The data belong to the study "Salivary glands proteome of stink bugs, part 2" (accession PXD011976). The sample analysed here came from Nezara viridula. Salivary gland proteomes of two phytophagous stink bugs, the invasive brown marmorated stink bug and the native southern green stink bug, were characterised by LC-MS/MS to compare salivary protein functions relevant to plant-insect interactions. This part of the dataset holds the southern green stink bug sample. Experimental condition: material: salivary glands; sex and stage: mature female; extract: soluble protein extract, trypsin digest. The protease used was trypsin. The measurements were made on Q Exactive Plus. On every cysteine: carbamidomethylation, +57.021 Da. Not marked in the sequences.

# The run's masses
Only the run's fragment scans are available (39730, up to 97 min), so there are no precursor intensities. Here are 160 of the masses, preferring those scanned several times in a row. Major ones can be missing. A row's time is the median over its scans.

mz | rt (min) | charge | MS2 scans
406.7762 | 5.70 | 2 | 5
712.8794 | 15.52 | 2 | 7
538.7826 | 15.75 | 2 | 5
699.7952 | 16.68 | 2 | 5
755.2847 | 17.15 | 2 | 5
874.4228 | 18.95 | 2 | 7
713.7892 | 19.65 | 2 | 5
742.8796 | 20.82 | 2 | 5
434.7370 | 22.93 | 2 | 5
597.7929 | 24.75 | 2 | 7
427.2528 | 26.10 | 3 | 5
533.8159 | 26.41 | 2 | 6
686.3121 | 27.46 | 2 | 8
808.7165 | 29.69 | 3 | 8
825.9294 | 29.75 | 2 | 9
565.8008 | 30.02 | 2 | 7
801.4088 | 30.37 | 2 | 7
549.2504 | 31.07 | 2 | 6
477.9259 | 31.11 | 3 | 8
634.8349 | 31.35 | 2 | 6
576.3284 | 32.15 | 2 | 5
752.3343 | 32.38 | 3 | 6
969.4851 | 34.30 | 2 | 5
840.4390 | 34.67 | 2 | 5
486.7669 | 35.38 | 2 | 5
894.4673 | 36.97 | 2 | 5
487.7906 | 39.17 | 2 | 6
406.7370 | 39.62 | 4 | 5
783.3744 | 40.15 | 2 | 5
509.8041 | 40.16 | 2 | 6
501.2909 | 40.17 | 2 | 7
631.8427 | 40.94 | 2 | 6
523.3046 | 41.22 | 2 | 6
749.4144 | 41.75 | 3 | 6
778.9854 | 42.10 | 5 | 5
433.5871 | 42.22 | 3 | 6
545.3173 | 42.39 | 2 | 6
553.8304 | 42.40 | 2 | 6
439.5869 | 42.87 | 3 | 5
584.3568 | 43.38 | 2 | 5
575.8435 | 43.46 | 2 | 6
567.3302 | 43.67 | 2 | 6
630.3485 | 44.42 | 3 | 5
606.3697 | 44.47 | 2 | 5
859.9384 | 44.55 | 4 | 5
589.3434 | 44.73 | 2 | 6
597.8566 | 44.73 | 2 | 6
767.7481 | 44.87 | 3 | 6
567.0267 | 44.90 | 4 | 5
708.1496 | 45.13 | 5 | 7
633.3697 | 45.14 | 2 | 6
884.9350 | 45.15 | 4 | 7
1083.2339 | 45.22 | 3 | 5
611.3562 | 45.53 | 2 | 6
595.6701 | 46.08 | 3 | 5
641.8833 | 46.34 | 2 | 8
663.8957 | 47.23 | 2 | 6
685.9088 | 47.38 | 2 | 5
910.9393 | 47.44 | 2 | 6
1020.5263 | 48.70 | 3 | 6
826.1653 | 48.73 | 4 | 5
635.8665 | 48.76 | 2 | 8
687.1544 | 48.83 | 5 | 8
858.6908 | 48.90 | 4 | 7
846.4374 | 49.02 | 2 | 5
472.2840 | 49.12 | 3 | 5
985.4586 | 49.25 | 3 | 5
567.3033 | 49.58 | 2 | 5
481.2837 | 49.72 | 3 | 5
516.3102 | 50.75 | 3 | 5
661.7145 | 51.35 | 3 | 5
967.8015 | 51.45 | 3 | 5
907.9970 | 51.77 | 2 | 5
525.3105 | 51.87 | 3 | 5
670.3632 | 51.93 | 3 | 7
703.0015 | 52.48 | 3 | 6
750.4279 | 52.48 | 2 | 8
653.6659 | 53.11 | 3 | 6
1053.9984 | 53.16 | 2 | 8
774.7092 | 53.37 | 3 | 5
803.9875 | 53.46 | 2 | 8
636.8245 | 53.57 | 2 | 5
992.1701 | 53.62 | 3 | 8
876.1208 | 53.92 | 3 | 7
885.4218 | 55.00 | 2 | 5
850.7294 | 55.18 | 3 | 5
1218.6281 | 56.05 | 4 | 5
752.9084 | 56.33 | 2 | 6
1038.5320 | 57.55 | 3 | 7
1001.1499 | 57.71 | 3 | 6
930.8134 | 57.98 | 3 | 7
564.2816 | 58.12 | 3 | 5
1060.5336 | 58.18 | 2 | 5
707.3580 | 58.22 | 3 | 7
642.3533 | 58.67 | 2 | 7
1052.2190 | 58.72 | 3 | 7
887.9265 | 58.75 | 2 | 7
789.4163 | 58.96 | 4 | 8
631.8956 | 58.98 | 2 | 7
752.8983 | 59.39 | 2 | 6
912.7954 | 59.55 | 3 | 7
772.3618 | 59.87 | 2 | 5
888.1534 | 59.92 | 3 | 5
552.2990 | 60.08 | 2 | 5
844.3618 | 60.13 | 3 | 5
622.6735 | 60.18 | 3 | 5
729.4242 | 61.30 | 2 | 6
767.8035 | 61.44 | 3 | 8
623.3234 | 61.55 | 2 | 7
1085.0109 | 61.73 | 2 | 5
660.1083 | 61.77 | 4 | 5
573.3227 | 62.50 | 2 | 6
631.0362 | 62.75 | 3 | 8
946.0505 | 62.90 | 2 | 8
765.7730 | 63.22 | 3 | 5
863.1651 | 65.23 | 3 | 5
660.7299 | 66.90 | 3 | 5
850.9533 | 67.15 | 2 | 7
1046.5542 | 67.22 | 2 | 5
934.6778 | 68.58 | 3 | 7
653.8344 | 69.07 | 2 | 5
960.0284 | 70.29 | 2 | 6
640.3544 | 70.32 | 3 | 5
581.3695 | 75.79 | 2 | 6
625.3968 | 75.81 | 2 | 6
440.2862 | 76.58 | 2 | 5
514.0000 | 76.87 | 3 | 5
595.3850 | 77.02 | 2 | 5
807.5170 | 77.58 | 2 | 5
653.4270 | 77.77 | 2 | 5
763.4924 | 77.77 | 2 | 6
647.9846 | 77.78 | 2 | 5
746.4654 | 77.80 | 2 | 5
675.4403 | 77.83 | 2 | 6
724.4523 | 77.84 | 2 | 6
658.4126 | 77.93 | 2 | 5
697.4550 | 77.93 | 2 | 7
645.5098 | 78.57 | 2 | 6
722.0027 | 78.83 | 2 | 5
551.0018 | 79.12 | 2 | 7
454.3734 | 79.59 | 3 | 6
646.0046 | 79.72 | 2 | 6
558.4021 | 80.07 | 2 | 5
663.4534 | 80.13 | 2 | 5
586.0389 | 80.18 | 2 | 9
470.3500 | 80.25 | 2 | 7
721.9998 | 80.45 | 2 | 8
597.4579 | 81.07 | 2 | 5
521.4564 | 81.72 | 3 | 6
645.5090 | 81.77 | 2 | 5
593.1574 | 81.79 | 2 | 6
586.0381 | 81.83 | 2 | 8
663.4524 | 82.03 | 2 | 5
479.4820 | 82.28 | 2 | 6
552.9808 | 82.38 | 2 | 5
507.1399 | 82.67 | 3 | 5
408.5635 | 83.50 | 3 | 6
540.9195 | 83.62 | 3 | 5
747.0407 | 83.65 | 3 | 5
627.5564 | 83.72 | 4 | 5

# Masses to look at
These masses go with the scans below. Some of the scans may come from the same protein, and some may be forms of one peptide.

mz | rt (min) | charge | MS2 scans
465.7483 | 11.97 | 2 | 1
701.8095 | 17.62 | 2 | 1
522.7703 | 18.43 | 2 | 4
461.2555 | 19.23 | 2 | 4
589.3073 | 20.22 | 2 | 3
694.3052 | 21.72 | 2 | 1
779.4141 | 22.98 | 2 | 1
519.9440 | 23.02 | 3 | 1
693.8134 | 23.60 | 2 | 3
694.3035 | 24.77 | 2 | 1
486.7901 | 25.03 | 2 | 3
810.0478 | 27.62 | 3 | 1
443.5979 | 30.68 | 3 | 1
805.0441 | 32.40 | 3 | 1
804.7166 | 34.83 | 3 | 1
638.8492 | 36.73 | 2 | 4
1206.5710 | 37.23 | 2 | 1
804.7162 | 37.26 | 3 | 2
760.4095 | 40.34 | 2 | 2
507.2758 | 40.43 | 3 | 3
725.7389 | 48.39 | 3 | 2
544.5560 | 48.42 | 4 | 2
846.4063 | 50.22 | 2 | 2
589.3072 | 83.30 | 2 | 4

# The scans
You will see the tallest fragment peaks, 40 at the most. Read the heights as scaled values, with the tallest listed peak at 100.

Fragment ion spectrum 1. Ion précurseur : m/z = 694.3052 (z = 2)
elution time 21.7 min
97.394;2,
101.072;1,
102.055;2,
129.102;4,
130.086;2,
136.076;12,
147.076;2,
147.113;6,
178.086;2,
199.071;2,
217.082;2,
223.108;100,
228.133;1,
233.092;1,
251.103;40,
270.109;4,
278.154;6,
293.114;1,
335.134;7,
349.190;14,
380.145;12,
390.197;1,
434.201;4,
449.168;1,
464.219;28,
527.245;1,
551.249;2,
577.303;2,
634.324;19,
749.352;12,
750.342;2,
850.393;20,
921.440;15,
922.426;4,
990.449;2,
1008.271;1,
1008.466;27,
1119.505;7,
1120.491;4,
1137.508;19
Leading candidate: SYESATDGIN[Deamidated]AMK (99%)
Annotation: 147.11 -> y1+, 278.15 -> y2+, 349.19 -> y3+, 464.22 -> y4+, 577.30 -> y5+, 634.32 -> y6+, 749.35 -> y7+, 850.39 -> y8+, 921.44 -> y9+, 1008.47 -> y10+, 1137.51 -> y11+, 251.10 -> b2+, 380.15 -> b3+, 129.10 -> y1-H2O+, 130.09 -> y1-NH3+, 990.45 -> y10-H2O+, 1119.51 -> y11-H2O+, 1120.49 -> y11-NH3+, 233.09 -> b2-H2O+, 449.17 -> b4-H2O+, 223.11 -> a2+, 199.07 -> int ES-H2O, 217.08 -> int ES, 293.11 -> int YE, 102.06 -> immonium E, 136.08 -> immonium Y

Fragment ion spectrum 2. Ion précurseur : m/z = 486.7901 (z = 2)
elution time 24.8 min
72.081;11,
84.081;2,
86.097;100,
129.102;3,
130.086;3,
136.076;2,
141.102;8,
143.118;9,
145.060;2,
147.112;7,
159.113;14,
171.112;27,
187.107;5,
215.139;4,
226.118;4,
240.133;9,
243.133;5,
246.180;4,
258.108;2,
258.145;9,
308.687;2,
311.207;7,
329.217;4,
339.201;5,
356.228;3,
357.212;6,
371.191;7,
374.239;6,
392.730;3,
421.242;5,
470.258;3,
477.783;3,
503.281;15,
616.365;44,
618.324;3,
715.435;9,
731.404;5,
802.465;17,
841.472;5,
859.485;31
Leading candidate: LGSVLEQVK (99%)
Annotation: 147.11 -> y1+, 246.18 -> y2+, 374.24 -> y3+, 503.28 -> y4+, 616.37 -> y5+, 308.69 -> y5++, 715.44 -> y6+, 802.47 -> y7+, 859.49 -> y8+, 171.11 -> b2+, 258.15 -> b3+, 357.21 -> b4+, 129.10 -> y1-H2O+, 130.09 -> y1-NH3+, 356.23 -> y3-H2O+, 392.73 -> y7-H2O++, 841.47 -> y8-H2O+, 421.24 -> y8-H2O++, 240.13 -> b3-H2O+, 339.20 -> b4-H2O+, 143.12 -> a2+, 329.22 -> a4+, 477.78 -> precursor-H2O++, 145.06 -> int GS, 159.11 -> int SV-CO, 187.11 -> int SV, 215.14 -> int LE-CO, 243.13 -> int LE, 258.11 -> int EQ, 371.19 -> int LEQ, 470.26 -> int VLEQ, 72.08 -> immonium V, 84.08 -> immonium K-NH3, 86.10 -> immonium L/I

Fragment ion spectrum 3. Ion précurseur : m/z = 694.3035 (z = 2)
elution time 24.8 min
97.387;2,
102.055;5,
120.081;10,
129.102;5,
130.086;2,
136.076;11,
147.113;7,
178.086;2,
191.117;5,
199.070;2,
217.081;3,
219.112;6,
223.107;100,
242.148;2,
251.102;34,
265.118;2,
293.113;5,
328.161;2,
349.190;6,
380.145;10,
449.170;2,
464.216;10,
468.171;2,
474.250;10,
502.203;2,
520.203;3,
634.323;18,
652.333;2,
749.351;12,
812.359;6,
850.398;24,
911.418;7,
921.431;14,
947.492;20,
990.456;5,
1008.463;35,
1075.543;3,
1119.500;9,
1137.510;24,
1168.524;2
Same precursor as scan 1, but 3 min later. The peaks in common include scan 1's y3+, y4+, y6+, y7+, y8+, y9+, y10+ and y11+.
Leading candidate: SYESATDGIN[Deamidated]AMK (99%)
Annotation: 147.11 -> y1+, 349.19 -> y3+, 464.22 -> y4+, 634.32 -> y6+, 749.35 -> y7+, 850.40 -> y8+, 921.43 -> y9+, 1008.46 -> y10+, 1137.51 -> y11+, 251.10 -> b2+, 380.15 -> b3+, 129.10 -> y1-H2O+, 130.09 -> y1-NH3+, 990.46 -> y10-H2O+, 1119.50 -> y11-H2O+, 449.17 -> b4-H2O+, 520.20 -> b5-H2O+, 223.11 -> a2+, 199.07 -> int ES-H2O, 217.08 -> int ES, 265.12 -> int YE-CO, 293.11 -> int YE, 102.06 -> immonium E, 136.08 -> immonium Y

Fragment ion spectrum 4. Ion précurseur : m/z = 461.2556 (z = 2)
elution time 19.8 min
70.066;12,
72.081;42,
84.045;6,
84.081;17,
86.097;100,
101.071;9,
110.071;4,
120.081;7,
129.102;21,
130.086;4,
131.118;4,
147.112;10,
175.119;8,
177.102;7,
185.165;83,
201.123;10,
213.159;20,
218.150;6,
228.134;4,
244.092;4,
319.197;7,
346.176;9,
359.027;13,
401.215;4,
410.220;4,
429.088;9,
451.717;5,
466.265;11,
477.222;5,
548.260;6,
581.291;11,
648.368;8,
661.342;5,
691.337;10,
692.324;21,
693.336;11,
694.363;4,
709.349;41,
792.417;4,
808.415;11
Leading candidate: LVQDFTAK (99%)
Annotation: 147.11 -> y1+, 218.15 -> y2+, 319.20 -> y3+, 466.27 -> y4+, 581.29 -> y5+, 709.35 -> y6+, 808.42 -> y7+, 213.16 -> b2+, 129.10 -> y1-H2O+, 130.09 -> y1-NH3+, 201.12 -> y2-NH3+, 691.34 -> y6-H2O+, 692.32 -> y6-NH3+, 346.18 -> y6-H2O++, 185.17 -> a2+, 228.13 -> int VQ, 244.09 -> int QD, 72.08 -> immonium V, 84.05 -> immonium Q-NH3, 84.08 -> immonium K-NH3, 86.10 -> immonium L/I, 101.07 -> immonium Q, 120.08 -> immonium F

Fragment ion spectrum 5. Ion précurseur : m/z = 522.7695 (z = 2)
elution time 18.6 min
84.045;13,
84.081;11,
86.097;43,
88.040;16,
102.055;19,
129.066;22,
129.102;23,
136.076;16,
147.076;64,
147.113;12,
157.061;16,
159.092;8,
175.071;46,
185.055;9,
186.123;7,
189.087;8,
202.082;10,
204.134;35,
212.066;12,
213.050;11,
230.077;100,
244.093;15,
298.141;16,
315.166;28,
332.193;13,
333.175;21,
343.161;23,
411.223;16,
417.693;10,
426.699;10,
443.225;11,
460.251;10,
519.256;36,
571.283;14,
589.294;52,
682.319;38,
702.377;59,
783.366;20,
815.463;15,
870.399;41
Leading candidate: DNLLEQQGK (99%)
Annotation: 147.11 -> y1+, 204.13 -> y2+, 332.19 -> y3+, 460.25 -> y4+, 589.29 -> y5+, 702.38 -> y6+, 815.46 -> y7+, 230.08 -> b2+, 343.16 -> b3+, 129.10 -> y1-H2O+, 186.12 -> y2-H2O+, 443.23 -> y4-NH3+, 571.28 -> y5-H2O+, 212.07 -> b2-H2O+, 213.05 -> b2-NH3+, 88.04 -> a1+, 202.08 -> a2+, 315.17 -> a3+, 84.05 -> immonium E-H2O, 84.08 -> immonium K-NH3, 86.10 -> immonium L/I, 102.06 -> immonium E
Apparently also in the isolation window: SSSTYWEGK (2+), giving 175.07 -> b2+, 333.18 -> y3+, 519.26 -> y4+, 682.32 -> y5+, 783.37 -> y6+, 870.40 -> y7+

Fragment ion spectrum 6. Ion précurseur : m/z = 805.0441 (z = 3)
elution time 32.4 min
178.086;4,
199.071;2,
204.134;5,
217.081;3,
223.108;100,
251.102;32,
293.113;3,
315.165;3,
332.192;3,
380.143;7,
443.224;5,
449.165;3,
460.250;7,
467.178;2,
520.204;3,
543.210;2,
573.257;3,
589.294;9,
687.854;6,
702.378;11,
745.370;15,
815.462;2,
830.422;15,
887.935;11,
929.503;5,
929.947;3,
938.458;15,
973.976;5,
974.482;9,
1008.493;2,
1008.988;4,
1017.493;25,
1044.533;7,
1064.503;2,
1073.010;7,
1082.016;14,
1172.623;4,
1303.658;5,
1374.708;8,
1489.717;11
Relative to scan 1, this peptide measures about 1025.51 Da heavier. Shared peaks include that scan's b2+ and b3+. Moved by the same mass: scan 1's y1+ to 1172.62 (y10+ here), y2+ to 1303.66 (y11+ here), y3+ to 1374.71 (y12+ here), y4+ to 1489.72 (y13+ here).
Leading candidate: SYESATDGIN[Deamidated]AMKDNLLEQQGK (99%)
Annotation: 204.13 -> y2+, 332.19 -> y3+, 460.25 -> y4+, 589.29 -> y5+, 702.38 -> y6+, 815.46 -> y7+, 929.50 -> y8+, 1044.53 -> y9+, 1172.62 -> y10+, 1303.66 -> y11+, 1374.71 -> y12+, 687.85 -> y12++, 1489.72 -> y13+, 745.37 -> y13++, 830.42 -> y15++, 887.94 -> y16++, 938.46 -> y17++, 973.98 -> y18++, 1017.49 -> y19++, 1082.02 -> y20++, 251.10 -> b2+, 380.14 -> b3+, 467.18 -> b4+, 315.17 -> y3-NH3+, 443.22 -> y4-NH3+, 929.95 -> y17-NH3++, 1008.49 -> y19-H2O++, 1008.99 -> y19-NH3++, 1073.01 -> y20-H2O++, 449.17 -> b4-H2O+, 520.20 -> b5-H2O+, 223.11 -> a2+, 199.07 -> int ES-H2O, 217.08 -> int ES, 293.11 -> int YE, 974.48 -> y18++ iso1

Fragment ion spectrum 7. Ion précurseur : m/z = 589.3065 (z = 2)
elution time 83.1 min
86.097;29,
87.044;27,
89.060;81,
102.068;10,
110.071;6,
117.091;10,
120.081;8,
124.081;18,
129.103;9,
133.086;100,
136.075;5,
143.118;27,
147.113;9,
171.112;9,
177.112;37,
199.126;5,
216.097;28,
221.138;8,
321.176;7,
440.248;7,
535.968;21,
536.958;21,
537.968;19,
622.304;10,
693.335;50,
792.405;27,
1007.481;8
Leading candidate: GISQVASDVSSK (99%)
Annotation: 147.11 -> y1+, 321.18 -> y3+, 622.30 -> y6+, 693.34 -> y7+, 792.41 -> y8+, 1007.48 -> y10+, 171.11 -> b2+, 129.10 -> y1-H2O+, 143.12 -> a2+, 86.10 -> immonium L/I

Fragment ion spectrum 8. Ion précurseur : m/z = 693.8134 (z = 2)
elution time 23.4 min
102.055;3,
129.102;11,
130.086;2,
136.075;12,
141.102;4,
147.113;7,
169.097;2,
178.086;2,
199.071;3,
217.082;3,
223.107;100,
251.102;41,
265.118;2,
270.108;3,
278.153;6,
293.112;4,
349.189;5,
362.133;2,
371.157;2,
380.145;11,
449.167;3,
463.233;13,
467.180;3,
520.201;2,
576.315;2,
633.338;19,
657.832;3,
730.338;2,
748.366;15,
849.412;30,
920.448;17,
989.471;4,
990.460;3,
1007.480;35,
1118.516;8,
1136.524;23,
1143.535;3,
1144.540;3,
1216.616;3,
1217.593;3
Relative to scan 3, the neutral mass is about 0.98 Da lighter. Recurring here: that scan's b2+, b3+, y1+ and y3+. Moved by the same mass: scan 3's y4+ to 463.23, y6+ to 633.34, y7+ to 748.37, y8+ to 849.41, y9+ to 920.45.
Leading candidate: SYESATDGINAMK (99%)
Annotation: 147.11 -> y1+, 278.15 -> y2+, 349.19 -> y3+, 463.23 -> y4+, 576.32 -> y5+, 633.34 -> y6+, 748.37 -> y7+, 849.41 -> y8+, 920.45 -> y9+, 1007.48 -> y10+, 1136.52 -> y11+, 251.10 -> b2+, 380.15 -> b3+, 467.18 -> b4+, 129.10 -> y1-H2O+, 130.09 -> y1-NH3+, 989.47 -> y10-H2O+, 990.46 -> y10-NH3+, 1118.52 -> y11-H2O+, 362.13 -> b3-H2O+, 449.17 -> b4-H2O+, 520.20 -> b5-H2O+, 223.11 -> a2+, 199.07 -> int ES-H2O, 217.08 -> int ES, 265.12 -> int YE-CO, 293.11 -> int YE, 102.06 -> immonium E, 136.08 -> immonium Y

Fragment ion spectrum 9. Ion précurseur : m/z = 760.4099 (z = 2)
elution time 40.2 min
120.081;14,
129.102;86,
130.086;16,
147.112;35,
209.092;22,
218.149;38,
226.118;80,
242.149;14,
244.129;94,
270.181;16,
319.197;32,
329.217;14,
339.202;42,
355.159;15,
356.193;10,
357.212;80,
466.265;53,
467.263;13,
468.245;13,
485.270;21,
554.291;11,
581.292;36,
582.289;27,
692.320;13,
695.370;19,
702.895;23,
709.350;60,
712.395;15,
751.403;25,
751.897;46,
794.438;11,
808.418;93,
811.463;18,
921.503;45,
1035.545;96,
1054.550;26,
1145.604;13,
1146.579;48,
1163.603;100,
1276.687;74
Compared with scan 4, this peptide measures about 598.31 Da heavier. The peaks in common include scan 4's y1+, y2+, y3+, y4+, y5+, y6+ and y7+. Shifted by that mass: that scan's b2+ to 811.46 (b7+ here).
Leading candidate: DKIQNLVQDFTAK (99%)
Annotation: 147.11 -> y1+, 218.15 -> y2+, 319.20 -> y3+, 466.27 -> y4+, 581.29 -> y5+, 709.35 -> y6+, 808.42 -> y7+, 921.50 -> y8+, 1035.55 -> y9+, 1163.60 -> y10+, 1276.69 -> y11+, 702.90 -> y12++, 244.13 -> b2+, 357.21 -> b3+, 485.27 -> b4+, 712.40 -> b6+, 811.46 -> b7+, 1054.55 -> b9+, 129.10 -> y1-H2O+, 130.09 -> y1-NH3+, 692.32 -> y6-NH3+, 1146.58 -> y10-NH3+, 226.12 -> b2-H2O+, 339.20 -> b3-H2O+, 467.26 -> b4-H2O+, 468.25 -> b4-NH3+, 582.29 -> b5-NH3+, 695.37 -> b6-NH3+, 794.44 -> b7-NH3+, 329.22 -> a3+, 751.40 -> precursor-H2O++, 751.90 -> precursor-NH3++, 242.15 -> int IQ, 356.19 -> int IQN, 120.08 -> immonium F

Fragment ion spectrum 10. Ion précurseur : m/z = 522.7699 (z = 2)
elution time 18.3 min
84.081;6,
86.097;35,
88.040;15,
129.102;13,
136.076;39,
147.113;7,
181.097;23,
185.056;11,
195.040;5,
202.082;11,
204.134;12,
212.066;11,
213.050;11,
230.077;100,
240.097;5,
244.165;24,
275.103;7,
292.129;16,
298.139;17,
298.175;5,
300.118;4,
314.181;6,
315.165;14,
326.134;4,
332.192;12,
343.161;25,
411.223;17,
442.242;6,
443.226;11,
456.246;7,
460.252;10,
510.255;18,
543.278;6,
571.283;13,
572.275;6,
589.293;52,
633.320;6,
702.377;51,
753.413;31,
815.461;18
The same precursor as scan 5 and at about the same time. Recurring here: that scan's b3+, y1+, y2+, y3+, y4+, y5+, y6+ and y7+.
Leading candidate: DNLLEQQGK (99%)
Annotation: 147.11 -> y1+, 204.13 -> y2+, 332.19 -> y3+, 460.25 -> y4+, 589.29 -> y5+, 702.38 -> y6+, 815.46 -> y7+, 230.08 -> b2+, 343.16 -> b3+, 456.25 -> b4+, 129.10 -> y1-H2O+, 314.18 -> y3-H2O+, 442.24 -> y4-H2O+, 443.23 -> y4-NH3+, 571.28 -> y5-H2O+, 212.07 -> b2-H2O+, 213.05 -> b2-NH3+, 326.13 -> b3-NH3+, 88.04 -> a1+, 202.08 -> a2+, 315.17 -> a3+, 84.08 -> immonium K-NH3, 86.10 -> immonium L/I

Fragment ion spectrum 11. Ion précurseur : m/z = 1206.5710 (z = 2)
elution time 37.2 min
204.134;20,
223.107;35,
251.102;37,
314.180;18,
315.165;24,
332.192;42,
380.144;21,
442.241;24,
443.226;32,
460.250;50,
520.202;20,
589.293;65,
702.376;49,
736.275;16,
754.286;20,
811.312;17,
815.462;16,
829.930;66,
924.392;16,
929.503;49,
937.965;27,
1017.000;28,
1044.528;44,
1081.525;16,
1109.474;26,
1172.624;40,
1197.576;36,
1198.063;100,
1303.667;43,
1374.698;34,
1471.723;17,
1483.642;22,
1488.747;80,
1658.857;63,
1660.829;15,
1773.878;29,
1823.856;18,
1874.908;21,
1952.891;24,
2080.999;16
Compared with scan 6, the neutral mass is about 0.98 Da lighter. The peaks in common include that scan's y5+, y6+, y7+, y8+, y9+, y10+, y11+ and y12+. Moved by the same mass, divided by the ion's charge: that scan's y13+ to 1488.75, y15++ to 829.93, y17++ to 937.97, y19++ to 1017.00, y20++ to 1081.53.
Leading candidate: SYESATDGINAMKDNLLEQQGK (99%)
Annotation: 204.13 -> y2+, 332.19 -> y3+, 460.25 -> y4+, 589.29 -> y5+, 702.38 -> y6+, 815.46 -> y7+, 929.50 -> y8+, 1044.53 -> y9+, 1172.62 -> y10+, 1303.67 -> y11+, 1374.70 -> y12+, 1488.75 -> y13+, 1658.86 -> y15+, 829.93 -> y15++, 1773.88 -> y16+, 1874.91 -> y17+, 937.97 -> y17++, 1017.00 -> y19++, 1081.53 -> y20++, 251.10 -> b2+, 380.14 -> b3+, 754.29 -> b7+, 811.31 -> b8+, 924.39 -> b9+, 1109.47 -> b11+, 1483.64 -> b14+, 1823.86 -> b17+, 1952.89 -> b18+, 314.18 -> y3-H2O+, 315.17 -> y3-NH3+, 442.24 -> y4-H2O+, 443.23 -> y4-NH3+, 1471.72 -> y13-NH3+, 520.20 -> b5-H2O+, 736.28 -> b7-H2O+, 223.11 -> a2+, 1198.06 -> precursor-NH3++

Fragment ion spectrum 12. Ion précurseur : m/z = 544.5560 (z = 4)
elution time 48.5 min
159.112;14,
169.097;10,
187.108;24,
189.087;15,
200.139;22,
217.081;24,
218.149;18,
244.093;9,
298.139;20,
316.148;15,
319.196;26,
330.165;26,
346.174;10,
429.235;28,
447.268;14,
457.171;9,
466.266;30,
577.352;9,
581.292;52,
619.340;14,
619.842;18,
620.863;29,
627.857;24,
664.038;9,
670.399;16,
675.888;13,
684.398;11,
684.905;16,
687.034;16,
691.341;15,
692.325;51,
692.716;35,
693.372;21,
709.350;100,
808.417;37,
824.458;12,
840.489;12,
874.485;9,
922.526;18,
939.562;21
Relative to scan 9, this peptide measures about 655.39 Da heavier. Recurring here: scan 9's y2+, y3+, y4+, y5+, y6+ and y7+.
Leading candidate: VSELVKDKIQNLVQDFTAK (99%)
Annotation: 218.15 -> y2+, 319.20 -> y3+, 466.27 -> y4+, 581.29 -> y5+, 709.35 -> y6+, 808.42 -> y7+, 824.46 -> y14++, 692.72 -> y18+++, 187.11 -> b2+, 316.15 -> b3+, 429.24 -> b4+, 627.86 -> b11++, 684.40 -> b12++, 200.14 -> y2-H2O+, 691.34 -> y6-H2O+, 692.33 -> y6-NH3+, 346.17 -> y6-H2O++, 169.10 -> b2-H2O+, 298.14 -> b3-H2O+, 619.34 -> b11-NH3++, 675.89 -> b12-NH3++, 159.11 -> a2+, 189.09 -> int SE-CO, 217.08 -> int SE, 244.09 -> int QD, 330.17 -> int SEL, 619.84 -> b11-NH3++ iso1, 684.91 -> b12++ iso1

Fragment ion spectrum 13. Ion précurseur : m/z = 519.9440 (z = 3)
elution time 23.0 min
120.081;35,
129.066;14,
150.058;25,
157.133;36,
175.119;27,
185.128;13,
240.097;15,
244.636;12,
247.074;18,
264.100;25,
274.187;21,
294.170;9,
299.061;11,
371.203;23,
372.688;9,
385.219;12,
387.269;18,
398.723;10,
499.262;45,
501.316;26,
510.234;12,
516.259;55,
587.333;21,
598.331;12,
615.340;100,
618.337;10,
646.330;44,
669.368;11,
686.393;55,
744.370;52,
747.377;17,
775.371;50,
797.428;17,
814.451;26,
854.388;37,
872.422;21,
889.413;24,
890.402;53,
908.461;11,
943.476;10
Leading candidate: VREMVEQANNLVR (99%)
Annotation: 175.12 -> y1+, 274.19 -> y2+, 387.27 -> y3+, 501.32 -> y4+, 686.39 -> y6+, 814.45 -> y7+, 385.22 -> b3+, 516.26 -> b4+, 744.37 -> b6+, 372.69 -> b6++, 872.42 -> b7+, 598.33 -> y5-NH3+, 669.37 -> y6-NH3+, 797.43 -> y7-NH3+, 120.08 -> b2-NH3++
Apparently also in the isolation window: RVDQFENM (2+), giving 150.06 -> y1+, 264.10 -> y2+, 371.20 -> b3+, 499.26 -> b4+, 646.33 -> b5+, 775.37 -> b6+, 889.41 -> b7+

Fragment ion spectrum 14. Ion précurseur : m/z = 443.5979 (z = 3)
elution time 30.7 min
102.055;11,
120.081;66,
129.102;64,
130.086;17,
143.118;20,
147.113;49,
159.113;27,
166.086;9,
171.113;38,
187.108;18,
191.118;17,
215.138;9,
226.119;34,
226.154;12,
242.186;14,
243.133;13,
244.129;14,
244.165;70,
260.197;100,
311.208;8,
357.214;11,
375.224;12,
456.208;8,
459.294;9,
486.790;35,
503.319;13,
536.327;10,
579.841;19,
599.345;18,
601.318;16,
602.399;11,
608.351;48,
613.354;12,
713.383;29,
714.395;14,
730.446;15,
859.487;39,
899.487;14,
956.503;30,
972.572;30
Compared with scan 2, the neutral mass is about 356.21 Da heavier. The peaks in common include scan 2's b2+, b4+ and y1+. Moved by the same mass, divided by the ion's charge: that scan's y3+ to 730.45 (y6+ here), y4+ to 859.49 (y7+ here), y5+ to 972.57 (y8+ here), y5++ to 486.79 (y8++ here).
Leading candidate: LGSVLEQVKDIK (99%)
Annotation: 147.11 -> y1+, 260.20 -> y2+, 375.22 -> y3+, 503.32 -> y4+, 730.45 -> y6+, 859.49 -> y7+, 972.57 -> y8+, 486.79 -> y8++, 536.33 -> y9++, 579.84 -> y10++, 608.35 -> y11++, 171.11 -> b2+, 357.21 -> b4+, 599.35 -> b6+, 129.10 -> y1-H2O+, 130.09 -> y1-NH3+, 242.19 -> y2-H2O+, 143.12 -> a2+, 159.11 -> int SV-CO, 187.11 -> int SV, 215.14 -> int LE-CO, 243.13 -> int LE, 244.13 -> int KD, 102.06 -> immonium E

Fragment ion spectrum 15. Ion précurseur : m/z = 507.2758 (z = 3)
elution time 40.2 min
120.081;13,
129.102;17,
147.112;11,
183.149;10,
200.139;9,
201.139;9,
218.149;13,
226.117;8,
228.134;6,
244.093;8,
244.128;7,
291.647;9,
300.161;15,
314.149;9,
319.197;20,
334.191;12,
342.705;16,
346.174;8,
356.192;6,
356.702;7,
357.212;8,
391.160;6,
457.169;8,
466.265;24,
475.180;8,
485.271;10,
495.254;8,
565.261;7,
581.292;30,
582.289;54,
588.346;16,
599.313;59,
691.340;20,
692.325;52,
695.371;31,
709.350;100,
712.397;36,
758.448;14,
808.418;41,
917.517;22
The same neutral mass as scan 9, in a different charge state and at about the same time. Shared peaks include that scan's b6+, y1+, y2+, y3+, y4+, y5+, y6+ and y7+.
Leading candidate: DKIQNLVQDFTAK (99%)
Annotation: 147.11 -> y1+, 218.15 -> y2+, 319.20 -> y3+, 466.27 -> y4+, 581.29 -> y5+, 709.35 -> y6+, 808.42 -> y7+, 244.13 -> b2+, 357.21 -> b3+, 485.27 -> b4+, 599.31 -> b5+, 300.16 -> b5++, 712.40 -> b6+, 356.70 -> b6++, 129.10 -> y1-H2O+, 200.14 -> y2-H2O+, 691.34 -> y6-H2O+, 692.33 -> y6-NH3+, 346.17 -> y6-H2O++, 226.12 -> b2-H2O+, 582.29 -> b5-NH3+, 291.65 -> b5-NH3++, 695.37 -> b6-NH3+, 228.13 -> int NL, 244.09 -> int QD, 356.19 -> int IQN, 391.16 -> int QDF, 120.08 -> immonium F

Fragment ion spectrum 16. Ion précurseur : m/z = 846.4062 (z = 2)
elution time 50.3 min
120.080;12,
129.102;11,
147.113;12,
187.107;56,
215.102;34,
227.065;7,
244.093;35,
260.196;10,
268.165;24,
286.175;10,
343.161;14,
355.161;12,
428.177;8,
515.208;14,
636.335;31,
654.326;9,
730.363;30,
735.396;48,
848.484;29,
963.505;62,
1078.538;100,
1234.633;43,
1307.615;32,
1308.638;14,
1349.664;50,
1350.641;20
Leading candidate: DVQDGVDN[Deamidated]LVNDFLK (99%)
Annotation: 147.11 -> y1+, 260.20 -> y2+, 636.34 -> y5+, 735.40 -> y6+, 848.48 -> y7+, 963.51 -> y8+, 1078.54 -> y9+, 1234.63 -> y11+, 1349.66 -> y12+, 215.10 -> b2+, 343.16 -> b3+, 515.21 -> b5+, 129.10 -> y1-H2O+, 730.36 -> y13-H2O++, 187.11 -> a2+, 244.09 -> int QD, 120.08 -> immonium F

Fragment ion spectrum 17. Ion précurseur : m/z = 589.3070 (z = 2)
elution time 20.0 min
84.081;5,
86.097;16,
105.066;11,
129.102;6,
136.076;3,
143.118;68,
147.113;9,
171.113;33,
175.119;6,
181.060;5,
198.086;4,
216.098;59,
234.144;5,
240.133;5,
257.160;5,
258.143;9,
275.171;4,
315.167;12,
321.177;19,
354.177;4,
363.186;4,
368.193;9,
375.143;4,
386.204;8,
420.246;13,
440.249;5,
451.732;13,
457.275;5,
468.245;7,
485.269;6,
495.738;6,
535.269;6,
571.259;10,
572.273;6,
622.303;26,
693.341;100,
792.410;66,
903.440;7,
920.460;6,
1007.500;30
Same precursor as scan 7, but 63 min earlier. Recurring here: that scan's b2+, y1+, y3+, y6+, y7+, y8+ and y10+.
Leading candidate: GISQVASDVSSK (99%)
Annotation: 147.11 -> y1+, 234.14 -> y2+, 321.18 -> y3+, 420.25 -> y4+, 535.27 -> y5+, 622.30 -> y6+, 693.34 -> y7+, 792.41 -> y8+, 920.46 -> y9+, 1007.50 -> y10+, 171.11 -> b2+, 258.14 -> b3+, 386.20 -> b4+, 485.27 -> b5+, 129.10 -> y1-H2O+, 903.44 -> y9-NH3+, 451.73 -> y9-H2O++, 495.74 -> y10-NH3++, 240.13 -> b3-H2O+, 368.19 -> b4-H2O+, 468.25 -> b5-NH3+, 143.12 -> a2+, 457.28 -> a5+, 198.09 -> int SQ-H2O, 216.10 -> int SQ, 315.17 -> int SQV, 84.08 -> immonium K-NH3, 86.10 -> immonium L/I

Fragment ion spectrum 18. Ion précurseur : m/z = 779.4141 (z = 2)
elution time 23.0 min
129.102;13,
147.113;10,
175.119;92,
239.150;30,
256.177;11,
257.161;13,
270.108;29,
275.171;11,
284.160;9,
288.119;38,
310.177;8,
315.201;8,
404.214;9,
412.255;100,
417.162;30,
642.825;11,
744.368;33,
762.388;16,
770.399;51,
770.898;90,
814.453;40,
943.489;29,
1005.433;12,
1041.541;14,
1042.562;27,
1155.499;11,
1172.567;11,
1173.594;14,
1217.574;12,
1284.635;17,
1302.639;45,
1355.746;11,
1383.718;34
The same neutral mass as scan 13, in a different charge state and at about the same time. The peaks in common include scan 13's b6+, y1+ and y7+.
Leading candidate: VREMVEQANNLVR (99%)
Annotation: 175.12 -> y1+, 814.45 -> y7+, 943.49 -> y8+, 1042.56 -> y9+, 1173.59 -> y10+, 1302.64 -> y11+, 256.18 -> b2+, 744.37 -> b6+, 1284.64 -> b11+, 642.83 -> b11++, 1383.72 -> b12+, 257.16 -> y2-NH3+, 239.15 -> b2-NH3+, 770.40 -> precursor-H2O++, 770.90 -> precursor-NH3++

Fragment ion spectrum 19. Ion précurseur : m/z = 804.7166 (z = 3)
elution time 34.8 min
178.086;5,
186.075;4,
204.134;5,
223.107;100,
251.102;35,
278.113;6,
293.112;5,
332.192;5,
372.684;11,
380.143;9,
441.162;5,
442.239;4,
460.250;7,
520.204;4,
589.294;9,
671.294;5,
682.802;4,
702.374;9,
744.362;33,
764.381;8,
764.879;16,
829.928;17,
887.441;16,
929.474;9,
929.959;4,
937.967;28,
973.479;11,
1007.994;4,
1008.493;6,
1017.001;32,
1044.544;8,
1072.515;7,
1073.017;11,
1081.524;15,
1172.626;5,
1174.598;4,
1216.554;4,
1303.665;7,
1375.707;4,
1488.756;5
Same neutral mass as scan 11, in a different charge state, but 2 min earlier. The peaks in common include scan 11's y6+, y10+, y11+, y13+, y15++, y17++, y19++ and y20++.
Leading candidate: SYESATDGINAMKDNLLEQQGK (99%)
Annotation: 204.13 -> y2+, 332.19 -> y3+, 460.25 -> y4+, 589.29 -> y5+, 702.37 -> y6+, 1172.63 -> y10+, 1303.67 -> y11+, 1488.76 -> y13+, 829.93 -> y15++, 887.44 -> y16++, 937.97 -> y17++, 973.48 -> y18++, 1017.00 -> y19++, 1081.52 -> y20++, 251.10 -> b2+, 380.14 -> b3+, 442.24 -> y4-H2O+, 1007.99 -> y19-H2O++, 1008.49 -> y19-NH3++, 1072.52 -> y20-H2O++, 1073.02 -> y20-NH3++, 520.20 -> b5-H2O+, 223.11 -> a2+, 293.11 -> int YE

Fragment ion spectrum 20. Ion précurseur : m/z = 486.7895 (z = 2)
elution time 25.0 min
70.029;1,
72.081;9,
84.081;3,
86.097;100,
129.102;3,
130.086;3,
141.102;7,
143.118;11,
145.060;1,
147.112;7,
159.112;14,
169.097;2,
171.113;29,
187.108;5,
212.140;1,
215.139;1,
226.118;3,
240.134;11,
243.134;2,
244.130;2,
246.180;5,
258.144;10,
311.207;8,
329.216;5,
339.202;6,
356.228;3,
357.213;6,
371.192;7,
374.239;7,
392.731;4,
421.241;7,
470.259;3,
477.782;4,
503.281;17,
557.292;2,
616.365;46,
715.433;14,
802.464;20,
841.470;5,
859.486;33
The same precursor as scan 2 and at about the same time. Shared peaks include that scan's y1+, y2+, y3+, y4+, y5+, y6+, y7+ and y8+.
Leading candidate: LGSVLEQVK (99%)
Annotation: 147.11 -> y1+, 246.18 -> y2+, 374.24 -> y3+, 503.28 -> y4+, 616.37 -> y5+, 715.43 -> y6+, 802.46 -> y7+, 859.49 -> y8+, 171.11 -> b2+, 258.14 -> b3+, 357.21 -> b4+, 129.10 -> y1-H2O+, 130.09 -> y1-NH3+, 356.23 -> y3-H2O+, 392.73 -> y7-H2O++, 841.47 -> y8-H2O+, 421.24 -> y8-H2O++, 240.13 -> b3-H2O+, 339.20 -> b4-H2O+, 143.12 -> a2+, 329.22 -> a4+, 477.78 -> precursor-H2O++, 145.06 -> int GS, 159.11 -> int SV-CO, 169.10 -> int SV-H2O, 187.11 -> int SV, 215.14 -> int LE-CO, 226.12 -> int GSV-H2O, 243.13 -> int LE, 244.13 -> int GSV, 371.19 -> int LEQ, 470.26 -> int VLEQ, 72.08 -> immonium V, 84.08 -> immonium K-NH3, 86.10 -> immonium L/I

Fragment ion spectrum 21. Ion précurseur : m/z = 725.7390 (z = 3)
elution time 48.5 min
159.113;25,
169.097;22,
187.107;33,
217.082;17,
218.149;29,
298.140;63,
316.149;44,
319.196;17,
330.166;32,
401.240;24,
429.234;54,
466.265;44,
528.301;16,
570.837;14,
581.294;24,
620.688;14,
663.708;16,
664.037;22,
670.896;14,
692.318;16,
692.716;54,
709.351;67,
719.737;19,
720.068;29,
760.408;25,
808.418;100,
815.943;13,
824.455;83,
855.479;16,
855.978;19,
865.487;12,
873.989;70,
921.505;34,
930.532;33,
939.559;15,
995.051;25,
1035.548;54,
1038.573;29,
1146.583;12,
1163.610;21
The same neutral mass as scan 12, at another charge and at about the same time. The peaks in common include scan 12's y2+, y3+, y4+, y5+, y6+, y7+, y14++ and y18+++.
Leading candidate: VSELVKDKIQNLVQDFTAK (99%)
Annotation: 218.15 -> y2+, 319.20 -> y3+, 466.27 -> y4+, 581.29 -> y5+, 709.35 -> y6+, 808.42 -> y7+, 921.51 -> y8+, 1035.55 -> y9+, 1163.61 -> y10+, 760.41 -> y13++, 824.46 -> y14++, 873.99 -> y15++, 930.53 -> y16++, 620.69 -> y16+++, 995.05 -> y17++, 663.71 -> y17+++, 1038.57 -> y18++, 692.72 -> y18+++, 187.11 -> b2+, 316.15 -> b3+, 429.23 -> b4+, 528.30 -> b5+, 570.84 -> b10++, 855.48 -> b15++, 692.32 -> y6-NH3+, 1146.58 -> y10-NH3+, 815.94 -> y14-NH3++, 865.49 -> y15-NH3++, 169.10 -> b2-H2O+, 298.14 -> b3-H2O+, 159.11 -> a2+, 401.24 -> a4+, 719.74 -> precursor-H2O+++, 720.07 -> precursor-NH3+++, 217.08 -> int SE, 330.17 -> int SEL, 664.04 -> y17+++ iso1, 855.98 -> b15++ iso1

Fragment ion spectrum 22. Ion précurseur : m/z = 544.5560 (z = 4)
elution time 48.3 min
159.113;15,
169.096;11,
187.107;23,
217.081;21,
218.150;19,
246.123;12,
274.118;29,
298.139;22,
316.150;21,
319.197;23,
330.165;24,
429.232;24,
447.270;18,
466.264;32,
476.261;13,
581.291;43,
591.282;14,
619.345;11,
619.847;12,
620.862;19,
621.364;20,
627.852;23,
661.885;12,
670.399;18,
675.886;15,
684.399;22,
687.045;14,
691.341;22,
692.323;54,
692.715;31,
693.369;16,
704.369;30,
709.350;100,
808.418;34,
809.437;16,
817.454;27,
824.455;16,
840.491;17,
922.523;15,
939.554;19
Same precursor as scan 12 and at about the same time. Recurring here: that scan's y2+, y3+, y4+, y5+, y6+, y7+, y14++ and y18+++.
Leading candidate: VSELVKDKIQNLVQDFTAK (99%)
Annotation: 218.15 -> y2+, 319.20 -> y3+, 466.26 -> y4+, 581.29 -> y5+, 709.35 -> y6+, 808.42 -> y7+, 824.46 -> y14++, 692.72 -> y18+++, 187.11 -> b2+, 316.15 -> b3+, 429.23 -> b4+, 627.85 -> b11++, 684.40 -> b12++, 691.34 -> y6-H2O+, 692.32 -> y6-NH3+, 169.10 -> b2-H2O+, 298.14 -> b3-H2O+, 619.35 -> b11-NH3++, 675.89 -> b12-NH3++, 159.11 -> a2+, 217.08 -> int SE, 330.17 -> int SEL, 619.85 -> b11-NH3++ iso1

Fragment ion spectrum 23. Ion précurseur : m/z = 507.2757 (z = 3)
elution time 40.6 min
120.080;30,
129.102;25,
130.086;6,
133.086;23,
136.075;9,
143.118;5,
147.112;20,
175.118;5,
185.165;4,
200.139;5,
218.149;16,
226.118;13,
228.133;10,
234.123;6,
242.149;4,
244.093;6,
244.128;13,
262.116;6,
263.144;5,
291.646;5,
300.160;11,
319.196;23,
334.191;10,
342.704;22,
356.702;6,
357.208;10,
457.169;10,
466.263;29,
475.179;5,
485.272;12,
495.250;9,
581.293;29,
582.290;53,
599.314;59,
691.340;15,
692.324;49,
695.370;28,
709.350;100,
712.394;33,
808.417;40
The same neutral mass as scan 9, at another charge and at about the same time. Recurring here: that scan's b6+, y1+, y2+, y3+, y4+, y5+, y6+ and y7+.
Leading candidate: DKIQNLVQDFTAK (99%)
Annotation: 147.11 -> y1+, 218.15 -> y2+, 319.20 -> y3+, 466.26 -> y4+, 581.29 -> y5+, 709.35 -> y6+, 808.42 -> y7+, 244.13 -> b2+, 357.21 -> b3+, 485.27 -> b4+, 599.31 -> b5+, 300.16 -> b5++, 712.39 -> b6+, 356.70 -> b6++, 129.10 -> y1-H2O+, 130.09 -> y1-NH3+, 200.14 -> y2-H2O+, 691.34 -> y6-H2O+, 692.32 -> y6-NH3+, 226.12 -> b2-H2O+, 582.29 -> b5-NH3+, 291.65 -> b5-NH3++, 695.37 -> b6-NH3+, 228.13 -> int NL, 242.15 -> int IQ, 244.09 -> int QD, 120.08 -> immonium F

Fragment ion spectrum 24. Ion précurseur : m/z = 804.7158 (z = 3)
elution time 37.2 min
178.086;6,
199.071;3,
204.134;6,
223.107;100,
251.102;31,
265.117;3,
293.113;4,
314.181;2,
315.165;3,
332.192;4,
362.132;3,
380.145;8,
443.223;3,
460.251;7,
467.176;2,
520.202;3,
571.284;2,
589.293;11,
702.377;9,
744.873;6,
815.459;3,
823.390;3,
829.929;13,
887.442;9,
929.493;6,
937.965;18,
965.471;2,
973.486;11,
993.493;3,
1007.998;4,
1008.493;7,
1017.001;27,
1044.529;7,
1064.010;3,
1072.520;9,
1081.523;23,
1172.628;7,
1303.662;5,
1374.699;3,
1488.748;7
Same neutral mass as scan 11, at another charge and at about the same time. Shared peaks include that scan's y10+, y11+, y12+, y13+, y15++, y17++, y19++ and y20++.
Leading candidate: SYESATDGINAMKDNLLEQQGK (99%)
Annotation: 204.13 -> y2+, 332.19 -> y3+, 460.25 -> y4+, 589.29 -> y5+, 702.38 -> y6+, 815.46 -> y7+, 1044.53 -> y9+, 1172.63 -> y10+, 1303.66 -> y11+, 1374.70 -> y12+, 1488.75 -> y13+, 744.87 -> y13++, 829.93 -> y15++, 887.44 -> y16++, 937.97 -> y17++, 973.49 -> y18++, 1017.00 -> y19++, 1081.52 -> y20++, 251.10 -> b2+, 380.15 -> b3+, 467.18 -> b4+, 314.18 -> y3-H2O+, 315.17 -> y3-NH3+, 443.22 -> y4-NH3+, 571.28 -> y5-H2O+, 1008.00 -> y19-H2O++, 1008.49 -> y19-NH3++, 1072.52 -> y20-H2O++, 362.13 -> b3-H2O+, 520.20 -> b5-H2O+, 223.11 -> a2+, 265.12 -> int YE-CO, 293.11 -> int YE

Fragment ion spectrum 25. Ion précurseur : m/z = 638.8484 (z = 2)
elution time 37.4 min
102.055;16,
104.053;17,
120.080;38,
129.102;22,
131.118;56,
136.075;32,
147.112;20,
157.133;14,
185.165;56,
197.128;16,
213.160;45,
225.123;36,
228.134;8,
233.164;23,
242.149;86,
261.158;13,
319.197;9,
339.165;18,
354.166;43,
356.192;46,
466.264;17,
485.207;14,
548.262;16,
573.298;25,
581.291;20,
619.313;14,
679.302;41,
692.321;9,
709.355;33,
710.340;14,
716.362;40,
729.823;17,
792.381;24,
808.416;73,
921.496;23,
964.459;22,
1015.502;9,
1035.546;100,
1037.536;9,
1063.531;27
Compared with scan 9, the neutral mass is about 243.12 Da lighter. Shared peaks include scan 9's y1+, y3+, y4+, y5+, y6+, y7+, y8+ and y9+. Moved by the same mass: that scan's b4+ to 242.15 (b2+ here).
Leading candidate: IQNLVQDFTAK (99%)
Annotation: 147.11 -> y1+, 319.20 -> y3+, 466.26 -> y4+, 581.29 -> y5+, 709.36 -> y6+, 808.42 -> y7+, 921.50 -> y8+, 1035.55 -> y9+, 242.15 -> b2+, 356.19 -> b3+, 129.10 -> y1-H2O+, 692.32 -> y6-NH3+, 573.30 -> y10-H2O++, 225.12 -> b2-NH3+, 339.17 -> b3-NH3+, 185.17 -> int LV-CO, 213.16 -> int LV, 228.13 -> int NL, 120.08 -> immonium F

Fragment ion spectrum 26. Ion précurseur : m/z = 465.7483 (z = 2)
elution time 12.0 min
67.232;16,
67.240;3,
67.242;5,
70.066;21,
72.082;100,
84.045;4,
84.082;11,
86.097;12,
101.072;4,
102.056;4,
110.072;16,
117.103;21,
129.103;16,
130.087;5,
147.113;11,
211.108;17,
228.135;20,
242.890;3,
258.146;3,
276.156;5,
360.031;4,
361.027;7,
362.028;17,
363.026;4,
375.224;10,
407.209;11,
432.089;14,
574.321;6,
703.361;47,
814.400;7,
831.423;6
Leading candidate: VQEAQVEK (99%)
Annotation: 147.11 -> y1+, 276.16 -> y2+, 375.22 -> y3+, 574.32 -> y5+, 703.36 -> y6+, 831.42 -> y7+, 228.14 -> b2+, 129.10 -> y1-H2O+, 130.09 -> y1-NH3+, 258.15 -> y2-H2O+, 814.40 -> y7-NH3+, 407.21 -> y7-H2O++, 211.11 -> b2-NH3+, 72.08 -> immonium V, 84.05 -> immonium E-H2O, 84.08 -> immonium K-NH3, 101.07 -> immonium Q, 102.06 -> immonium E

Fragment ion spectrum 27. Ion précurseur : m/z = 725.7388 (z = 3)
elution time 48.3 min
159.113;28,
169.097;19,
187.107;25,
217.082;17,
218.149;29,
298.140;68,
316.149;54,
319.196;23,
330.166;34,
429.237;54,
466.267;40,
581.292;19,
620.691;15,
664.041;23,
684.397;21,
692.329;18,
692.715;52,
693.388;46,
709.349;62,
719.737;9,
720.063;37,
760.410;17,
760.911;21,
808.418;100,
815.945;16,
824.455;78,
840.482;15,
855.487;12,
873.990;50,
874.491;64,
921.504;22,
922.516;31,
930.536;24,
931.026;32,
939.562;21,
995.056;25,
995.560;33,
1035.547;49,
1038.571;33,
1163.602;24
The same neutral mass as scan 12, at another charge and at about the same time. Shared peaks include that scan's y2+, y3+, y4+, y5+, y6+, y7+, y14++ and y18+++.
Leading candidate: VSELVKDKIQNLVQDFTAK (99%)
Annotation: 218.15 -> y2+, 319.20 -> y3+, 466.27 -> y4+, 581.29 -> y5+, 709.35 -> y6+, 808.42 -> y7+, 921.50 -> y8+, 1035.55 -> y9+, 1163.60 -> y10+, 760.41 -> y13++, 824.46 -> y14++, 873.99 -> y15++, 930.54 -> y16++, 620.69 -> y16+++, 995.06 -> y17++, 1038.57 -> y18++, 692.72 -> y18+++, 187.11 -> b2+, 316.15 -> b3+, 429.24 -> b4+, 684.40 -> b12++, 692.33 -> y6-NH3+, 815.95 -> y14-NH3++, 169.10 -> b2-H2O+, 298.14 -> b3-H2O+, 159.11 -> a2+, 719.74 -> precursor-H2O+++, 720.06 -> precursor-NH3+++, 217.08 -> int SE, 330.17 -> int SEL, 760.91 -> y13++ iso1, 874.49 -> y15++ iso1, 995.56 -> y17++ iso1

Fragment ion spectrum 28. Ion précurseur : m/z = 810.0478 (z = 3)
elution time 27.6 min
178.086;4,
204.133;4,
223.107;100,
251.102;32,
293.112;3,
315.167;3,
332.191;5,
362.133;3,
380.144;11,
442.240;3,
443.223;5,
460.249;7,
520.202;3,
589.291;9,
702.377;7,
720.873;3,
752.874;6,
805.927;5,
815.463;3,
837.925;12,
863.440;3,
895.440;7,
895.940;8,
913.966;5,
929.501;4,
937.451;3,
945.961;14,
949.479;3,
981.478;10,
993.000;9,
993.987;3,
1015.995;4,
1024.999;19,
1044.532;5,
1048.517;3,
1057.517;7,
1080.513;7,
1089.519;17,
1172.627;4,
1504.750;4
Relative to scan 19, the neutral mass is about 15.99 Da heavier. Recurring here: that scan's b2+, b3+, y2+, y3+, y4+, y5+, y6+ and y10+. Moved by the same mass, divided by the ion's charge: that scan's y13+ to 1504.75, y15++ to 837.93, y16++ to 895.44, y17++ to 945.96, y18++ to 981.48.
Leading candidate: SYESATDGINAM[Oxidation]KDNLLEQQGK (99%)
Annotation: 204.13 -> y2+, 332.19 -> y3+, 460.25 -> y4+, 589.29 -> y5+, 702.38 -> y6+, 815.46 -> y7+, 929.50 -> y8+, 1044.53 -> y9+, 1172.63 -> y10+, 1504.75 -> y13+, 752.87 -> y13++, 837.93 -> y15++, 895.44 -> y16++, 945.96 -> y17++, 981.48 -> y18++, 1025.00 -> y19++, 1089.52 -> y20++, 251.10 -> b2+, 380.14 -> b3+, 315.17 -> y3-NH3+, 442.24 -> y4-H2O+, 443.22 -> y4-NH3+, 720.87 -> y13-CH4SO++, 805.93 -> y15-CH4SO++, 863.44 -> y16-CH4SO++, 913.97 -> y17-CH4SO++, 937.45 -> y17-NH3++, 949.48 -> y18-CH4SO++, 993.00 -> y19-CH4SO++, 1016.00 -> y19-H2O++, 1057.52 -> y20-CH4SO++, 1080.51 -> y20-H2O++, 362.13 -> b3-H2O+, 520.20 -> b5-H2O+, 223.11 -> a2+, 293.11 -> int YE, 895.94 -> y16++ iso1

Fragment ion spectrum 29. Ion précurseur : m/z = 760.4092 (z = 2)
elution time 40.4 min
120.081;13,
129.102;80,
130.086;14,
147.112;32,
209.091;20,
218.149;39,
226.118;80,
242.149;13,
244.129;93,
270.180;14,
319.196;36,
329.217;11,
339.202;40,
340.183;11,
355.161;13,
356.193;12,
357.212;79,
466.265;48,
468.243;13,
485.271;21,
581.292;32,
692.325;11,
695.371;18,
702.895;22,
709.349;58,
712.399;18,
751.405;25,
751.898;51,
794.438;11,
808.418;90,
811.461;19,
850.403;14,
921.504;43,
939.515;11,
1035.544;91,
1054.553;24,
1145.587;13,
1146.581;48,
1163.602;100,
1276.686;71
Same precursor as scan 9 and at about the same time. Shared peaks include scan 9's y5+, y6+, y7+, y8+, y9+, y10+, y11+ and y12++.
Leading candidate: DKIQNLVQDFTAK (99%)
Annotation: 147.11 -> y1+, 218.15 -> y2+, 319.20 -> y3+, 466.27 -> y4+, 581.29 -> y5+, 709.35 -> y6+, 808.42 -> y7+, 921.50 -> y8+, 1035.54 -> y9+, 1163.60 -> y10+, 1276.69 -> y11+, 702.90 -> y12++, 244.13 -> b2+, 357.21 -> b3+, 485.27 -> b4+, 712.40 -> b6+, 811.46 -> b7+, 939.52 -> b8+, 1054.55 -> b9+, 129.10 -> y1-H2O+, 130.09 -> y1-NH3+, 692.33 -> y6-NH3+, 1145.59 -> y10-H2O+, 1146.58 -> y10-NH3+, 226.12 -> b2-H2O+, 339.20 -> b3-H2O+, 340.18 -> b3-NH3+, 468.24 -> b4-NH3+, 695.37 -> b6-NH3+, 794.44 -> b7-NH3+, 329.22 -> a3+, 751.41 -> precursor-H2O++, 751.90 -> precursor-NH3++, 242.15 -> int IQ, 356.19 -> int IQN, 120.08 -> immonium F

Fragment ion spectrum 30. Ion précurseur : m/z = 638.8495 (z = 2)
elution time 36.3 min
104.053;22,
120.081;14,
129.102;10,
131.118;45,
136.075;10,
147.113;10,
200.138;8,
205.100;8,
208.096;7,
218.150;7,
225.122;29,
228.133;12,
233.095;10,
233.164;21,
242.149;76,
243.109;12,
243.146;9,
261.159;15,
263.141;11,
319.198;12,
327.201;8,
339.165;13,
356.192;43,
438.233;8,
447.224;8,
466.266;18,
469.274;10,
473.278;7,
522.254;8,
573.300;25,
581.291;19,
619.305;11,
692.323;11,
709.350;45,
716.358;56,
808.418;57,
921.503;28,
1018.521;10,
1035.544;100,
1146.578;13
Same precursor as scan 25. Recurring here: that scan's y1+, y3+, y4+, y5+, y6+, y7+, y8+ and y9+.
Leading candidate: IQNLVQDFTAK (99%)
Annotation: 147.11 -> y1+, 218.15 -> y2+, 319.20 -> y3+, 466.27 -> y4+, 581.29 -> y5+, 709.35 -> y6+, 808.42 -> y7+, 921.50 -> y8+, 1035.54 -> y9+, 242.15 -> b2+, 356.19 -> b3+, 469.27 -> b4+, 129.10 -> y1-H2O+, 200.14 -> y2-H2O+, 692.32 -> y6-NH3+, 1018.52 -> y9-NH3+, 1146.58 -> y10-NH3+, 573.30 -> y10-H2O++, 225.12 -> b2-NH3+, 339.17 -> b3-NH3+, 228.13 -> int NL, 243.11 -> int QN, 327.20 -> int NLV, 120.08 -> immonium F

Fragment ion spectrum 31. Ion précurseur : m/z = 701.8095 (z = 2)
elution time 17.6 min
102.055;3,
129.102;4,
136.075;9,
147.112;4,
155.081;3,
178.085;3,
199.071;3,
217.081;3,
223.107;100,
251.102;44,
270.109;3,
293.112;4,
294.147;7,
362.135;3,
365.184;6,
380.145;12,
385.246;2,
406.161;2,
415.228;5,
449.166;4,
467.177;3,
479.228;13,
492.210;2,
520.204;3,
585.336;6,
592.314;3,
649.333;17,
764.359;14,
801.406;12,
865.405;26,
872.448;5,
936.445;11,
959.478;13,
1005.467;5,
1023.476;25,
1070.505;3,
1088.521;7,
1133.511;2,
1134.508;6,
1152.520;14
Compared with scan 8, this peptide measures about 15.99 Da heavier. Recurring here: scan 8's b2+, b3+, b4+ and y1+. Shifted by that mass: scan 8's y2+ to 294.15, y3+ to 365.18, y4+ to 479.23, y5+ to 592.31, y6+ to 649.33.
Leading candidate: SYESATDGINAM[Oxidation]K (99%)
Annotation: 147.11 -> y1+, 294.15 -> y2+, 365.18 -> y3+, 479.23 -> y4+, 592.31 -> y5+, 649.33 -> y6+, 764.36 -> y7+, 865.41 -> y8+, 936.45 -> y9+, 1023.48 -> y10+, 1152.52 -> y11+, 251.10 -> b2+, 380.15 -> b3+, 467.18 -> b4+, 129.10 -> y1-H2O+, 415.23 -> y4-CH4SO+, 585.34 -> y6-CH4SO+, 801.41 -> y8-CH4SO+, 872.45 -> y9-CH4SO+, 959.48 -> y10-CH4SO+, 1005.47 -> y10-H2O+, 1088.52 -> y11-CH4SO+, 1134.51 -> y11-H2O+, 362.14 -> b3-H2O+, 449.17 -> b4-H2O+, 520.20 -> b5-H2O+, 223.11 -> a2+, 199.07 -> int ES-H2O, 217.08 -> int ES, 293.11 -> int YE, 102.06 -> immonium E, 136.08 -> immonium Y

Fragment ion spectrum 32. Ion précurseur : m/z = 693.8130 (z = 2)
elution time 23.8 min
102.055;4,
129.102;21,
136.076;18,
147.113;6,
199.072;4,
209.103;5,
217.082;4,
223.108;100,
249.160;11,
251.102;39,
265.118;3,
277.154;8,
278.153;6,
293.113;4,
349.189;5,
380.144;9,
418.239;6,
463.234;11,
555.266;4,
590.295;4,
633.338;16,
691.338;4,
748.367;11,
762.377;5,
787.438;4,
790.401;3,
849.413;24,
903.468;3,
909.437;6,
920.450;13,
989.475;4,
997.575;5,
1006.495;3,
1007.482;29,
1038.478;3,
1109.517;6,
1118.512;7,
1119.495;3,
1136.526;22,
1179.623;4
Same precursor as scan 8 and at about the same time. Recurring here: scan 8's y3+, y4+, y6+, y7+, y8+, y9+, y10+ and y11+.
Leading candidate: SYESATDGINAMK (99%)
Annotation: 147.11 -> y1+, 278.15 -> y2+, 349.19 -> y3+, 463.23 -> y4+, 633.34 -> y6+, 748.37 -> y7+, 849.41 -> y8+, 920.45 -> y9+, 1007.48 -> y10+, 1136.53 -> y11+, 251.10 -> b2+, 380.14 -> b3+, 129.10 -> y1-H2O+, 989.48 -> y10-H2O+, 1118.51 -> y11-H2O+, 1119.50 -> y11-NH3+, 223.11 -> a2+, 199.07 -> int ES-H2O, 217.08 -> int ES, 265.12 -> int YE-CO, 293.11 -> int YE, 102.06 -> immonium E, 136.08 -> immonium Y

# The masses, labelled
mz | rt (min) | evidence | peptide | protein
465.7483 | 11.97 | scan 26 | VQEAQVEK | Neuropeptide (A0A9P0MZJ6)
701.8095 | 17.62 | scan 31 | SYESATDGINAM[Oxidation]K | Neuropeptide (A0A9P0MZJ6)
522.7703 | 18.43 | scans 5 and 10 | DNLLEQQGK | Neuropeptide (A0A9P0MZJ6)
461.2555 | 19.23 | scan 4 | LVQDFTAK | Neuropeptide (A0A9P0MZJ6)
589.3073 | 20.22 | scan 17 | GISQVASDVSSK | Neuropeptide (A0A9P0MZJ6)
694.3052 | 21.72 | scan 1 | SYESATDGIN[Deamidated]AMK | Neuropeptide (A0A9P0MZJ6)
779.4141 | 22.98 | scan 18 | VREMVEQANNLVR | Neuropeptide (A0A9P0MZJ6)
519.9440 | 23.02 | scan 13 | VREMVEQANNLVR | Neuropeptide (A0A9P0MZJ6)
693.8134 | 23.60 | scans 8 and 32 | SYESATDGINAMK | Neuropeptide (A0A9P0MZJ6)
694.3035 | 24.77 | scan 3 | SYESATDGIN[Deamidated]AMK | Neuropeptide (A0A9P0MZJ6)
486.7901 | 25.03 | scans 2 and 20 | LGSVLEQVK | Neuropeptide (A0A9P0MZJ6)
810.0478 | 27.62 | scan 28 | SYESATDGINAM[Oxidation]KDNLLEQQGK | Neuropeptide (A0A9P0MZJ6)
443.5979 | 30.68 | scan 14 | LGSVLEQVKDIK | Neuropeptide (A0A9P0MZJ6)
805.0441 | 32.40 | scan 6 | SYESATDGIN[Deamidated]AMKDNLLEQQGK | Neuropeptide (A0A9P0MZJ6)
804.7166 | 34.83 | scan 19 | SYESATDGINAMKDNLLEQQGK | Neuropeptide (A0A9P0MZJ6)
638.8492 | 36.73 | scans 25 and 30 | IQNLVQDFTAK | Neuropeptide (A0A9P0MZJ6)
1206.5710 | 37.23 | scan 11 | SYESATDGINAMKDNLLEQQGK | Neuropeptide (A0A9P0MZJ6)
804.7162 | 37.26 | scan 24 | SYESATDGINAMKDNLLEQQGK | Neuropeptide (A0A9P0MZJ6)
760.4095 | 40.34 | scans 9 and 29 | DKIQNLVQDFTAK | Neuropeptide (A0A9P0MZJ6)
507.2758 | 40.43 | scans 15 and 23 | DKIQNLVQDFTAK | Neuropeptide (A0A9P0MZJ6)
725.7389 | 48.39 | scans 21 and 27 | VSELVKDKIQNLVQDFTAK | Neuropeptide (A0A9P0MZJ6)
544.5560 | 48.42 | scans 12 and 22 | VSELVKDKIQNLVQDFTAK | Neuropeptide (A0A9P0MZJ6)
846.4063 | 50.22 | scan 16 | DVQDGVDN[Deamidated]LVNDFLK | Neuropeptide (A0A9P0MZJ6)
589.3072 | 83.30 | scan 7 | GISQVASDVSSK | Neuropeptide (A0A9P0MZJ6)

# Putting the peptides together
- Scans 1, 2, 3, 4, 5, 6, 7, 8, 9, 10, 11, 12, 13, 14, 15, 16, 17, 18, 19, 20, 21, 22, 23, 24, 25, 26, 27, 28, 29, 30, 31 and 32: 13 peptides of Neuropeptide (NEZAVI_LOCUS15768, A0A9P0MZJ6). These scans cover residues 129-184, 209-232 and 235-255 of its 402 residues.